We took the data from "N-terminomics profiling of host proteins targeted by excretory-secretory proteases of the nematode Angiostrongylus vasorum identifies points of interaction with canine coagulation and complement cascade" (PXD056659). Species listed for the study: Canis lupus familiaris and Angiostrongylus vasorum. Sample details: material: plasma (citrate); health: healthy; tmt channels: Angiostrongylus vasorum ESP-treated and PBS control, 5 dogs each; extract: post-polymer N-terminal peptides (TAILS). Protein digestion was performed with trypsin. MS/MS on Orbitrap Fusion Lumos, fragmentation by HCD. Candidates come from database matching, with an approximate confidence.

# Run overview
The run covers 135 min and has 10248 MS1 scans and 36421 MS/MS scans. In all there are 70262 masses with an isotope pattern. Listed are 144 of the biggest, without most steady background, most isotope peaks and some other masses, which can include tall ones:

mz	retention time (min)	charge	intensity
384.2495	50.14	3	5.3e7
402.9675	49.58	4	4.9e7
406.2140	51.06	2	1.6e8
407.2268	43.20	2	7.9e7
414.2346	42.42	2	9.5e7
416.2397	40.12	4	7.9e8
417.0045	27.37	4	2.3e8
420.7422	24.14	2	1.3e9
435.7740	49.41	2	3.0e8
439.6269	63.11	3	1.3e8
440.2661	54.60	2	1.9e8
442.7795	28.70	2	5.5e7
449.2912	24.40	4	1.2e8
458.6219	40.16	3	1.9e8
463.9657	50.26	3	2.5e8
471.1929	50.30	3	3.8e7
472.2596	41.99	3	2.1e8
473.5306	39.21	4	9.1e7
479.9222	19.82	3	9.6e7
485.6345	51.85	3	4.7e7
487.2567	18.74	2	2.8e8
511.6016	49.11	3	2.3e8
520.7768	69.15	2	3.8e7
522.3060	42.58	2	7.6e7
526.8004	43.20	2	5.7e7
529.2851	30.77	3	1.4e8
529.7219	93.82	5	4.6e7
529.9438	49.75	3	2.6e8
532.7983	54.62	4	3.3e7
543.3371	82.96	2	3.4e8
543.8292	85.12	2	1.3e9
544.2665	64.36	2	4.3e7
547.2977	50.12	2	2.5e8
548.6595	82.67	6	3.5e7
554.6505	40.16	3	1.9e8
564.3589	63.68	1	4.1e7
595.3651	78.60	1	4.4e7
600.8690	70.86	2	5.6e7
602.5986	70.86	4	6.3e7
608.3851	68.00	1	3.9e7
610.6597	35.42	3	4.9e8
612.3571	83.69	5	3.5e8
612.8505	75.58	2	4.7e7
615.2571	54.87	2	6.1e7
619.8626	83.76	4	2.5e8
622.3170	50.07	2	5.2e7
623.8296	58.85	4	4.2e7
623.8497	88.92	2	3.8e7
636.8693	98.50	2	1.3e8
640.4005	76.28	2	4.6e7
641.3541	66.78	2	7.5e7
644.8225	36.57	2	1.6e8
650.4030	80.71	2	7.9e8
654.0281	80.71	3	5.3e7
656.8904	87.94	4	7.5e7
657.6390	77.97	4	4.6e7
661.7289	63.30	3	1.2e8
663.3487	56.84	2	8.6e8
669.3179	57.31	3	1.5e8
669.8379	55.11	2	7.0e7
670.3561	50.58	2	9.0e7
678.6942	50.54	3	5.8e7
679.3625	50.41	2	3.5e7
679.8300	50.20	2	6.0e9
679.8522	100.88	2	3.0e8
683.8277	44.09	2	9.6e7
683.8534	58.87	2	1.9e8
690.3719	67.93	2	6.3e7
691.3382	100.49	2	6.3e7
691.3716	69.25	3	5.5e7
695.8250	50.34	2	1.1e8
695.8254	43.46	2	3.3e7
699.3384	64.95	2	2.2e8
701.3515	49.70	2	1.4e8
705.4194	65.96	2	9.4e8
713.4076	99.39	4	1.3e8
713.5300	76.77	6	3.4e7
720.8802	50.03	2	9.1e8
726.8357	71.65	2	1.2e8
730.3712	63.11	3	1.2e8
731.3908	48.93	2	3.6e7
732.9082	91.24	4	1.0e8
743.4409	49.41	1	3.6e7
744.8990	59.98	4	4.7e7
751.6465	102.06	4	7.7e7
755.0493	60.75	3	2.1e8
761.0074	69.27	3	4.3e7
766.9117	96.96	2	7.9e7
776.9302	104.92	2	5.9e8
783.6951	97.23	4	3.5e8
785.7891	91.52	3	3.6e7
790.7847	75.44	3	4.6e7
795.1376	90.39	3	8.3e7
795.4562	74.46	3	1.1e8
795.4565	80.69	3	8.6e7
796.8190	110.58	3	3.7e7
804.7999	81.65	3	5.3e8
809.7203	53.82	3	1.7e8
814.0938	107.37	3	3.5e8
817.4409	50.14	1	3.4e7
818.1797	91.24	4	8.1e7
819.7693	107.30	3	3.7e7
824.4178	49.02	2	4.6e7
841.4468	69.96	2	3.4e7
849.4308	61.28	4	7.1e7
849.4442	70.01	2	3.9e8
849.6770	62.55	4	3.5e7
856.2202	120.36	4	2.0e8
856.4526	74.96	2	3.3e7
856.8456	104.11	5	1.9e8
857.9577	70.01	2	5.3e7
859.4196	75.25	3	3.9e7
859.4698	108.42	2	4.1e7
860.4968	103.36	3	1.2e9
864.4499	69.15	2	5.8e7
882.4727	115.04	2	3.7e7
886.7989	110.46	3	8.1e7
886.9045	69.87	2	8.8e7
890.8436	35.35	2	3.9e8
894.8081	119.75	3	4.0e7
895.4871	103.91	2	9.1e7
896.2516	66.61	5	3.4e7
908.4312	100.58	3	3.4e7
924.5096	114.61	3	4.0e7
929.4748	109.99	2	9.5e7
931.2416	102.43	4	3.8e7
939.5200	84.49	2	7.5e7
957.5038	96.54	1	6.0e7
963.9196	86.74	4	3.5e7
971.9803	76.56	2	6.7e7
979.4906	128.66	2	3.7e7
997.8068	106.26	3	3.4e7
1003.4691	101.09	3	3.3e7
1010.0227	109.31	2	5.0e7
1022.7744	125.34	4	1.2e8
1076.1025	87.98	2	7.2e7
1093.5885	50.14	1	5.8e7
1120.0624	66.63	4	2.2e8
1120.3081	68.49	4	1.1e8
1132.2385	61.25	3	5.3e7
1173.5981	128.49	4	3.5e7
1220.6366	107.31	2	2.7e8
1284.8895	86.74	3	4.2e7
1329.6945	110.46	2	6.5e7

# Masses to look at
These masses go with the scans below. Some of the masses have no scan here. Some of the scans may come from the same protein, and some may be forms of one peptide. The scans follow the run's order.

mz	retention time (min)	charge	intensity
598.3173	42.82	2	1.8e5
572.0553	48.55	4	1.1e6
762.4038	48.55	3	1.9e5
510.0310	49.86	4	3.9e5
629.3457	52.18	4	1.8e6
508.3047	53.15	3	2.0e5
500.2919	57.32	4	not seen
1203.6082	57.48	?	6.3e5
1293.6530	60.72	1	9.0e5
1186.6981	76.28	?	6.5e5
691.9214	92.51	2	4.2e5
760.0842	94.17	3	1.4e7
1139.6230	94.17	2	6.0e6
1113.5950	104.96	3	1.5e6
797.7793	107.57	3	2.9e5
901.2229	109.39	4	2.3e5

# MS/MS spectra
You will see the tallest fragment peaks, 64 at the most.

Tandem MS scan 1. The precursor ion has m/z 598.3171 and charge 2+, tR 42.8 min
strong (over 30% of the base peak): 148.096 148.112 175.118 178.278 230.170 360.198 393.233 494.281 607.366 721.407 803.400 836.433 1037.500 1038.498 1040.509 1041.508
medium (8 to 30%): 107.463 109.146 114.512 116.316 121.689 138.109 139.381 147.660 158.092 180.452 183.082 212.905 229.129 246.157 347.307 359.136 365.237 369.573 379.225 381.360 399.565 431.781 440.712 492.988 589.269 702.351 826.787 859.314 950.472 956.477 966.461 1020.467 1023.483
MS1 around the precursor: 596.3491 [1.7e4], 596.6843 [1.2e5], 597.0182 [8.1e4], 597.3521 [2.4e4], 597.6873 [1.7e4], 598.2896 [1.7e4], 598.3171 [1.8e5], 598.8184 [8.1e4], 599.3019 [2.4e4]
Top candidate: (tmt)-YTLNDNAR
Match probability: 0.99
Protein: Fibronectin (FN1, Q28275, Canis lupus)
Peak assignments:
mz,ion
175.118,y1
246.157,y2
360.198,y3
589.269,y5
702.351,y6
803.400,y7
393.233,b1
494.281,b2
607.366,b3
721.407,b4
836.433,b5
950.472,b6
158.092,y1-17
229.129,y2-17
365.237,a1
230.170,whole tag

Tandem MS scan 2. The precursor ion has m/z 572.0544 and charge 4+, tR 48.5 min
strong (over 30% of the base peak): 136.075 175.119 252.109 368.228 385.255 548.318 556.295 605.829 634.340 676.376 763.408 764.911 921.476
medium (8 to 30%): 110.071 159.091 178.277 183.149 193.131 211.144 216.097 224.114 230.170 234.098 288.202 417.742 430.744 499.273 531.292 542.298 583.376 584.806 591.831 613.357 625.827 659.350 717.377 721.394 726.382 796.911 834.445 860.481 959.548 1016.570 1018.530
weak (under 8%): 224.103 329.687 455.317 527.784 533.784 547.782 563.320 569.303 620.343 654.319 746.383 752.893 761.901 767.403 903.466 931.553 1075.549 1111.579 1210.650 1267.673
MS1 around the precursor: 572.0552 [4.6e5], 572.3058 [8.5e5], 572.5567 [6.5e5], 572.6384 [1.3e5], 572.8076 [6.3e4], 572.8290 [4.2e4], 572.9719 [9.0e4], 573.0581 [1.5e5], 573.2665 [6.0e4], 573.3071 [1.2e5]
Top candidate: GGHPK(tmt)QYNVGPSASQYPLR
Match probability: 0.99
Protein: Fibronectin (FN1, Q28275, Canis lupus)
Peak assignments:
mz,ion
175.119,y1
288.202,y2
385.255,y3
193.131,y3(2+)
548.318,y4
676.376,y5
763.408,y6
834.445,y7
921.476,y8
1018.530,y9
1075.549,y10
252.109,b3
417.742,b6(2+)
499.273,b7(2+)
1111.579,b8
556.295,b8(2+)
1210.650,b9
605.829,b9(2+)
1267.673,b10
634.340,b10(2+)
726.382,b12(2+)
761.901,b13(2+)
368.228,y3-17
531.292,y4-17
659.350,y5-17
746.383,y6-17
903.466,y8-18
234.098,b3-18
547.782,b8-17(2+)
625.827,b10-17(2+)
717.377,b12-18(2+)
752.893,b13-18(2+)
224.114,a3
183.149,int(PL-28)
211.144,int(PL)
216.097,int(SQ)
455.317,int(PK(tmt))
583.376,int(PK(tmt)Q)
860.481,int(PK(tmt)QYN)
959.548,int(PK(tmt)QYNV)
110.071,Imm-H
136.075,Imm-Y
230.170,whole tag

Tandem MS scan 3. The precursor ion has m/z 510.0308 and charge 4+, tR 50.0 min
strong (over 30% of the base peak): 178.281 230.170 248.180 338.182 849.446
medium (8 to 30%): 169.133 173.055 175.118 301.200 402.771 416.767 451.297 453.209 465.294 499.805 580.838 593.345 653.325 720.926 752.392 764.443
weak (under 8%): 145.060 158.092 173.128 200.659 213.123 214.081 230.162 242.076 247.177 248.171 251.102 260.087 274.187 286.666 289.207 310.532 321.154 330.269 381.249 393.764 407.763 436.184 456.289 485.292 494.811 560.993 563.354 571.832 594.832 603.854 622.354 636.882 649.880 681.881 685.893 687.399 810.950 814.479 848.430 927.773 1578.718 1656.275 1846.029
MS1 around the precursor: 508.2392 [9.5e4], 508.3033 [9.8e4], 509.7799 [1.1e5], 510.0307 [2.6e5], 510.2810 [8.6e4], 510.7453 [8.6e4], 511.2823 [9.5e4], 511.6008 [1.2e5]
Top candidate: (tmt)-GDSPASSK(tmt)PVSIDYR
Match probability: 0.99
Protein: Fibronectin (FN1, Q28275, Canis lupus)
Peak assignments:
mz,ion
175.118,y1
338.182,y2
453.209,y3
653.325,y5
752.392,y6
849.446,y7
603.854,y8(2+)
594.832,b8(2+)
158.092,y1-17
321.154,y2-17
436.184,y3-17
681.881,y10-18(2+)
230.170,whole tag

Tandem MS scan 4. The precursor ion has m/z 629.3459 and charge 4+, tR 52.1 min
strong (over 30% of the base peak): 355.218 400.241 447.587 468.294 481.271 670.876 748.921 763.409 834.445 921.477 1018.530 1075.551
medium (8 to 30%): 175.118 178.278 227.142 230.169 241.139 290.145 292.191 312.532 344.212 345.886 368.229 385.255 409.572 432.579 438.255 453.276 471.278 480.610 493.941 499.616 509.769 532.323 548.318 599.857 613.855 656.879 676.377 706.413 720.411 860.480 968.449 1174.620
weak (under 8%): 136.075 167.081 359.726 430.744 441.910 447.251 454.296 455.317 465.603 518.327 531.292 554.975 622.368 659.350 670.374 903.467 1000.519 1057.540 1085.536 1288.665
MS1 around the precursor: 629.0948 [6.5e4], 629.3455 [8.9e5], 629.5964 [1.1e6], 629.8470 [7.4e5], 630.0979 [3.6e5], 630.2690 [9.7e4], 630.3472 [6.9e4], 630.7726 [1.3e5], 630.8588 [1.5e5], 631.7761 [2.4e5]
Against scan 2, this peptide measures about 229.17 Da heavier. The peaks in common include scan 2's y3, y4, y5, y6, y7, y8, y9 and y10. Shifted by that mass, divided by the ion's charge: scan 2's b3 to 481.271, b6(2+) to 532.323, b7(2+) to 613.855, b8(2+) to 670.876, b9(2+) to 720.411.
Top candidate: (tmt)-GGHPK(tmt)QYNVGPSASQYPLR
Match probability: 0.99
Protein: Fibronectin (FN1, Q28275, Canis lupus)
Peak assignments:
mz,ion
175.118,y1
385.255,y3
548.318,y4
676.377,y5
763.409,y6
834.445,y7
921.477,y8
1018.530,y9
509.769,y9(2+)
1075.551,y10
1174.620,y11
1288.665,y12
344.212,b2
481.271,b3
241.139,b3(2+)
468.294,b5(2+)
312.532,b5(3+)
532.323,b6(2+)
355.218,b6(3+)
613.855,b7(2+)
409.572,b7(3+)
670.876,b8(2+)
447.587,b8(3+)
720.411,b9(2+)
480.610,b9(3+)
748.921,b10(2+)
499.616,b10(3+)
368.229,y3-17
531.292,y4-17
659.350,y5-17
903.467,y8-18
1000.519,y9-18
1057.540,y10-18
453.276,a3
455.317,int(PK(tmt))
860.480,int(PK(tmt)QYN)
136.075,Imm-Y
230.169,whole tag

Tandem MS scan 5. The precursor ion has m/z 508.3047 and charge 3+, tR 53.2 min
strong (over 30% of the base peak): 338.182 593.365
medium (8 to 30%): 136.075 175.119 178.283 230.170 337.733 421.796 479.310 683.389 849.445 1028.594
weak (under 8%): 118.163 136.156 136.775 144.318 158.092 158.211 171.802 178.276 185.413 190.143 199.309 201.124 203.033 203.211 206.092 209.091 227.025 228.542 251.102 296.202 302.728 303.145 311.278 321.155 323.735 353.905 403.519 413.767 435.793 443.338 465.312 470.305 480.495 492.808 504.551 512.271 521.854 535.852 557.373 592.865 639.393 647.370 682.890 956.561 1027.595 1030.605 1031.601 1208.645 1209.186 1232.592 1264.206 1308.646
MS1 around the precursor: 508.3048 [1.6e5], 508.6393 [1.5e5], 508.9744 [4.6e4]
Relative to scan 3, the neutral mass is about 514.20 Da lighter. Shared peaks include that scan's y1, y2 and y7. Moved by the same mass, divided by the ion's charge: scan 3's b8(2+) to 337.733 (b2(2+) here).
Top candidate: (tmt)-SK(tmt)PVSIDYR
Match probability: 0.99
Protein: Fibronectin (FN1, Q28275, Canis lupus)
Peak assignments:
mz,ion
175.119,y1
338.182,y2
849.445,y7
337.733,b2(2+)
435.793,b4(2+)
479.310,b5(2+)
535.852,b6(2+)
593.365,b7(2+)
158.092,y1-17
321.155,y2-17
470.305,b5-18(2+)
201.124,int(SI)
512.271,int(PVSID)
136.075,Imm-Y
230.170,whole tag

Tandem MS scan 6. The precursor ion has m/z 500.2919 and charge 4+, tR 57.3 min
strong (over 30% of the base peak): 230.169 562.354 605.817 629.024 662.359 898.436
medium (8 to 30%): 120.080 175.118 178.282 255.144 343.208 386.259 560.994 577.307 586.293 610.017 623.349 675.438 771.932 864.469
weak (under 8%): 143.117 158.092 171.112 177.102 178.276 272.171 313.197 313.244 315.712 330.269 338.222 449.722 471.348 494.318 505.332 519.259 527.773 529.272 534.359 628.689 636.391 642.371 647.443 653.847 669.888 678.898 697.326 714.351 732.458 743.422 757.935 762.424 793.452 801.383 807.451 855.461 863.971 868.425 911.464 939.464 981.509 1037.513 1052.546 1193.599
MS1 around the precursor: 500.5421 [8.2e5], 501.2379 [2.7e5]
Top candidate: IGFK(tmt)LGVRPSQGGEAPR
Match probability: 0.99
Protein: Fibronectin (FN1, Q28275, Canis lupus)
Peak assignments:
mz,ion
175.118,y1
272.171,y2
343.208,y3
529.272,y5
586.293,y6
714.351,y7
801.383,y8
898.436,y9
449.722,y9(2+)
527.773,y10(2+)
577.307,y11(2+)
605.817,y12(2+)
662.359,y13(2+)
560.994,y14(3+)
610.017,y15(3+)
629.024,y16(3+)
171.112,b2
675.438,b4
338.222,b4(2+)
158.092,y1-17
255.144,y2-17
697.326,y7-17
1037.513,y10-17
519.259,y10-17(2+)
1193.599,y12-17
653.847,y13-17(2+)
143.117,a2
647.443,a4
313.197,int(GVR)
471.348,int(K(tmt)L)
505.332,int(FK(tmt))
562.354,int(GFK(tmt))
120.080,Imm-F
230.169,whole tag

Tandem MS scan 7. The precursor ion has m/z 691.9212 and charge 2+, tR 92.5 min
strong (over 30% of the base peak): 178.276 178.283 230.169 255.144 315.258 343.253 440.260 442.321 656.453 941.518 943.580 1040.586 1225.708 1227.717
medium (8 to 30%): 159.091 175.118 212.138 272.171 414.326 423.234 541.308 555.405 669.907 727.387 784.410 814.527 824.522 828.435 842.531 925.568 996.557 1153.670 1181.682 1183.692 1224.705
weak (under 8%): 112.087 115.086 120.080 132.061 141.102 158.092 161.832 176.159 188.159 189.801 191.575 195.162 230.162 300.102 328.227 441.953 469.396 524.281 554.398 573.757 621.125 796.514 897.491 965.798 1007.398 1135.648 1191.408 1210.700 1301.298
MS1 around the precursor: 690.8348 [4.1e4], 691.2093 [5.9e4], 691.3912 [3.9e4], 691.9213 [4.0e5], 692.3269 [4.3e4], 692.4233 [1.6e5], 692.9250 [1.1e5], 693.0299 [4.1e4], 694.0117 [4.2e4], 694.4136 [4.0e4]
Top candidate: (tmt)-IVITWTPAPR
Match probability: 0.99
Protein: Fibronectin (FN1, Q28275, Canis lupus)
Peak assignments:
mz,ion
175.118,y1
272.171,y2
440.260,y4
541.308,y5
727.387,y6
828.435,y7
941.518,y8
1040.586,y9
343.253,b1
442.321,b2
555.405,b3
656.453,b4
842.531,b5
943.580,b6
158.092,y1-17
255.144,y2-17
423.234,y4-17
524.281,y5-17
824.522,b5-18
925.568,b6-18
315.258,a1
414.326,a2
112.087,Imm-R-17
159.091,Imm-W
230.169,whole tag

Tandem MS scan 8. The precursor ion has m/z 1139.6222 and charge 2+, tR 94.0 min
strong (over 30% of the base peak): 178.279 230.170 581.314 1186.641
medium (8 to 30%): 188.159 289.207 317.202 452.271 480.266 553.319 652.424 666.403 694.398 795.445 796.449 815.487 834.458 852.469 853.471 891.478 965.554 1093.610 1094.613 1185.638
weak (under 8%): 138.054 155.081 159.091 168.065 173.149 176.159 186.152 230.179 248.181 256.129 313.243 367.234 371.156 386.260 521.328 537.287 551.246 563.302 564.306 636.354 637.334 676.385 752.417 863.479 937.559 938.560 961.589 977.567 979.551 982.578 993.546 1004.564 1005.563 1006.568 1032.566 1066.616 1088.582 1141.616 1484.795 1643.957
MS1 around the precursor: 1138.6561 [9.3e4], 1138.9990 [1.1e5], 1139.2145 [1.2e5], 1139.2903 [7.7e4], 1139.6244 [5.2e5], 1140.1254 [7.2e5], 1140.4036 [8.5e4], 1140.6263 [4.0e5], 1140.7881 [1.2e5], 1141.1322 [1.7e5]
Top candidate: (tmt)-SYTITGLQPGTDYK(tmt)IY
Match probability: 0.99
Protein: Fibronectin (FN1, Q28275, Canis lupus)
Peak assignments:
mz,ion
652.424,y3
815.487,y4
1088.582,y7
1185.638,y8
317.202,b1
480.266,b2
581.314,b3
694.398,b4
795.445,b5
852.469,b6
965.554,b7
1093.610,b8
891.478,y14-17(2+)
563.302,b3-18
676.385,b4-18
834.458,b6-18
289.207,a1
452.271,a2
553.319,a3
666.403,a4
937.559,a7
155.081,int(PG)
256.129,int(PGT)
371.156,int(PGTD)
521.328,int(YK(tmt))
636.354,int(DYK(tmt))
230.170,whole tag
938.560,a7 13C
1186.641,y8 13C

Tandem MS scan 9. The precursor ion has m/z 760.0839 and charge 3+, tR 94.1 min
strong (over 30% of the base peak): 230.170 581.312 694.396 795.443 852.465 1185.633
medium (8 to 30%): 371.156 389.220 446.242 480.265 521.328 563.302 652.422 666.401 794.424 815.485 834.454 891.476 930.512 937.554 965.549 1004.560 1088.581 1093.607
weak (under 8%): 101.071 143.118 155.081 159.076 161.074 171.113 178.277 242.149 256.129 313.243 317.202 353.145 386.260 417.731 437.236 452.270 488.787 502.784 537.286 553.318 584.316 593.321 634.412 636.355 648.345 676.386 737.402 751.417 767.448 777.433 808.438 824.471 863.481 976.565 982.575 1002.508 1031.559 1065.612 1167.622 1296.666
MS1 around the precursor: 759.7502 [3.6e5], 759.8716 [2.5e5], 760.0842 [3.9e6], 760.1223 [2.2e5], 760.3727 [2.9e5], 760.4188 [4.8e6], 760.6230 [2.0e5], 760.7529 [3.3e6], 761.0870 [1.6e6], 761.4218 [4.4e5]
Same neutral mass as scan 8, at another charge and at about the same time. The peaks in common include that scan's b5, b6, b7, b8, y3, y4, y7 and y8.
Top candidate: (tmt)-SYTITGLQPGTDYK(tmt)IY
Match probability: 0.99
Protein: Fibronectin (FN1, Q28275, Canis lupus)
Peak assignments:
mz,ion
652.422,y3
815.485,y4
930.512,y5
1031.559,y6
1088.581,y7
1185.633,y8
593.321,y8(2+)
317.202,b1
480.265,b2
581.312,b3
694.396,b4
795.443,b5
852.465,b6
965.549,b7
1093.607,b8
634.412,y3-18
1167.622,y8-18
584.316,y8-18(2+)
1296.666,y9-17
648.345,y9-18(2+)
891.476,y14-17(2+)
563.302,b3-18
676.386,b4-18
777.433,b5-18
834.454,b6-18
452.270,a2
553.318,a3
666.401,a4
767.448,a5
824.471,a6
937.554,a7
1065.612,a8
143.118,int(GL-28)
155.081,int(PG)
159.076,int(TG)
171.113,int(GL)
242.149,int(LQ)
256.129,int(PGT)
371.156,int(PGTD)
521.328,int(YK(tmt))
636.355,int(DYK(tmt))
737.402,int(TDYK(tmt))
101.071,Imm-Q
230.170,whole tag

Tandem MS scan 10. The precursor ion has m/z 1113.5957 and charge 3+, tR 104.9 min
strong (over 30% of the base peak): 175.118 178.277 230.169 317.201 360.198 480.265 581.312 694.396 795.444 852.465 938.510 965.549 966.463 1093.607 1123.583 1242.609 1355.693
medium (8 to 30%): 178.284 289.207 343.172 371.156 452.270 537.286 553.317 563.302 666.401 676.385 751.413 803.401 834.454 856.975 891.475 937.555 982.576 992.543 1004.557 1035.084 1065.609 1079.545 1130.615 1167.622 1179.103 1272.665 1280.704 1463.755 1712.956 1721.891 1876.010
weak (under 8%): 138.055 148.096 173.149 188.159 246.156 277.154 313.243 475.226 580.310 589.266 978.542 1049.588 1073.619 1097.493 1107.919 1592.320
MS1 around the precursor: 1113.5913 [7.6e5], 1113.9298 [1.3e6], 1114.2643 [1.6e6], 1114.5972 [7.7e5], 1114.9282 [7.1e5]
Compared with scan 9, the neutral mass is about 1060.54 Da heavier. Recurring here: scan 9's b1, b2, b3, b4, b5, b6, b7 and b8. Moved by the same mass, divided by the ion's charge: scan 9's y3 to 1712.956 (y12 here), y4 to 1876.010 (y13 here), y8(2+) to 1123.583 (y17(2+) here).
Top candidate: (tmt)-SYTITGLQPGTDYK(tmt)IYLYTLNDNAR
Match probability: 0.99
Protein: Fibronectin (FN1, Q28275, Canis lupus)
Peak assignments:
mz,ion
175.118,y1
246.156,y2
360.198,y3
475.226,y4
589.266,y5
803.401,y7
966.463,y8
1079.545,y9
1242.609,y10
1355.693,y11
1712.956,y12
856.975,y12(2+)
1876.010,y13
938.510,y13(2+)
1123.583,y17(2+)
1272.665,y20(2+)
317.201,b1
480.265,b2
581.312,b3
694.396,b4
795.444,b5
852.465,b6
965.549,b7
1093.607,b8
1463.755,b12
992.543,b14(2+)
1130.615,b16(2+)
343.172,y3-17
1179.103,y18-17(2+)
563.302,b3-18
676.385,b4-18
834.454,b6-18
289.207,a1
452.270,a2
553.317,a3
666.401,a4
937.555,a7
1065.609,a8
1107.919,precursor-17(3+)
277.154,int(IY)
371.156,int(PGTD)
891.475,int(PGTDYK(tmt))
230.169,whole tag

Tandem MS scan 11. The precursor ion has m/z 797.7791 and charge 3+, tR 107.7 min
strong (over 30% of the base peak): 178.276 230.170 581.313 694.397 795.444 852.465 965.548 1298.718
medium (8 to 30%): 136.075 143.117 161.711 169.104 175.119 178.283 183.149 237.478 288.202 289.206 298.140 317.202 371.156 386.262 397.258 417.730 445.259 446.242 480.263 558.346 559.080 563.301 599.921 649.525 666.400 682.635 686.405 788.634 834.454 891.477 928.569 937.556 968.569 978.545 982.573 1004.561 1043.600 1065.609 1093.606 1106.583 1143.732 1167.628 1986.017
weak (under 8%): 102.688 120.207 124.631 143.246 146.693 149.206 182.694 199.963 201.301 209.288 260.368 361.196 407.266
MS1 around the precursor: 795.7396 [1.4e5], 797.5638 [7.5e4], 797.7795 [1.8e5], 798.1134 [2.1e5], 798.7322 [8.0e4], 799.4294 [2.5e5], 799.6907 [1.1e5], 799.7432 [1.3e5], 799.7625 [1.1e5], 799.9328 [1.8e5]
Against scan 9, the neutral mass is about 113.09 Da heavier. Shared peaks include that scan's b1, b2, b3, b4, b5, b6, b7 and b8. Moved by the same mass: that scan's y4 to 928.569 (y5 here), y5 to 1043.600 (y6 here), y8 to 1298.718 (y9 here).
Top candidate: (tmt)-SYTITGLQPGTDYK(tmt)IYL
Match probability: 0.99
Protein: Fibronectin (FN1, Q28275, Canis lupus)
Peak assignments:
mz,ion
928.569,y5
1043.600,y6
1298.718,y9
317.202,b1
480.263,b2
581.313,b3
694.397,b4
795.444,b5
852.465,b6
965.548,b7
1093.606,b8
563.301,b3-18
834.454,b6-18
289.206,a1
666.400,a4
937.556,a7
1065.609,a8
371.156,int(PGTD)
891.477,int(PGTDYK(tmt))
136.075,Imm-Y
230.170,whole tag

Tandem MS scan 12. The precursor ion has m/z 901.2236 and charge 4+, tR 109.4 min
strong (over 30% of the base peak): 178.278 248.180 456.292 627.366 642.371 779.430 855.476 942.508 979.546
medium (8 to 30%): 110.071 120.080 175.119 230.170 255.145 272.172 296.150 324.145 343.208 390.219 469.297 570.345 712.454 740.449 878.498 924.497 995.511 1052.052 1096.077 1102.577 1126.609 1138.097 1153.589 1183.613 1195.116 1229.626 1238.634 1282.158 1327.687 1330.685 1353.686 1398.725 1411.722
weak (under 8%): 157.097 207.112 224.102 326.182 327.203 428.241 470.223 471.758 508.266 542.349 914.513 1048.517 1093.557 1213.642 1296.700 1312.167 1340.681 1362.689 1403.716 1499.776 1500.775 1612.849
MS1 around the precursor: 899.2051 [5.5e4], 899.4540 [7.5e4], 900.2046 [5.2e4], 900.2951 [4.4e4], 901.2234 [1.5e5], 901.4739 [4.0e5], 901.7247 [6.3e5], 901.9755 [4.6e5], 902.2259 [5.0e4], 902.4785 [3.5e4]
Top candidate: (tmt)-Q(-nh3)K(tmt)TGLDSPSGIDFSDITANSFTVHWIAPR
Match probability: 0.60
Protein: Fibronectin (FN1, Q28275, Canis lupus), if the peptide is right
Peak assignments:
mz,ion
175.119,y1
272.172,y2
343.208,y3
456.292,y4
642.371,y5
779.430,y6
390.219,y6(2+)
878.498,y7
979.546,y8
1126.609,y9
1213.642,y10
1327.687,y11
1398.725,y12
1499.776,y13
1612.849,y14
995.511,b15(2+)
1052.052,b16(2+)
1102.577,b17(2+)
1138.097,b18(2+)
1195.116,b19(2+)
1238.634,b20(2+)
1312.167,b21(2+)
1362.689,b22(2+)
255.145,y2-17
326.182,y3-17
1229.626,b20-18(2+)
1353.686,b22-18(2+)
1403.716,b23-17(2+)
296.150,int(HW-28)
324.145,int(HW)
470.223,int(PSGID)
508.266,int(HWIA)
110.071,Imm-H
120.080,Imm-F
230.170,whole tag
1500.775,y13 13C

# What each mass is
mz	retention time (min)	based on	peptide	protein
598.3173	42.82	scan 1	(tmt)-YTLNDNAR	FN1
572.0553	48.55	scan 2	GGHPK(tmt)QYNVGPSASQYPLR	FN1
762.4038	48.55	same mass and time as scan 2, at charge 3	GGHPK(tmt)QYNVGPSASQYPLR	FN1
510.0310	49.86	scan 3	(tmt)-GDSPASSK(tmt)PVSIDYR	FN1
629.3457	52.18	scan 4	(tmt)-GGHPK(tmt)QYNVGPSASQYPLR	FN1
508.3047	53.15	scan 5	(tmt)-SK(tmt)PVSIDYR	FN1
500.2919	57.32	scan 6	IGFK(tmt)LGVRPSQGGEAPR	FN1
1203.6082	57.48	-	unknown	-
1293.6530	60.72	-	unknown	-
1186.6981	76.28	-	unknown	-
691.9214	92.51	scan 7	(tmt)-IVITWTPAPR	FN1
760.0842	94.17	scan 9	(tmt)-SYTITGLQPGTDYK(tmt)IY	FN1
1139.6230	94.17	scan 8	(tmt)-SYTITGLQPGTDYK(tmt)IY	FN1
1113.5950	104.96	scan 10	(tmt)-SYTITGLQPGTDYK(tmt)IYLYTLNDNAR	FN1
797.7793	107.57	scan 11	(tmt)-SYTITGLQPGTDYK(tmt)IYL	FN1
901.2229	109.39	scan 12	(tmt)-Q(-nh3)K(tmt)TGLDSPSGIDFSDITANSFTVHWIAPR (uncertain)	FN1, if the peptide is right

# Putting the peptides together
- Scans 1, 2, 3, 4, 5, 6, 7, 8, 9, 10 and 11: 9 peptides of Fibronectin (FN1, Q28275, Canis lupus). These scans cover residues 1000-1018, 1067-1093, 1566-1580 and 1816-1840 of its 2208 residues. Scan 12 may belong here too.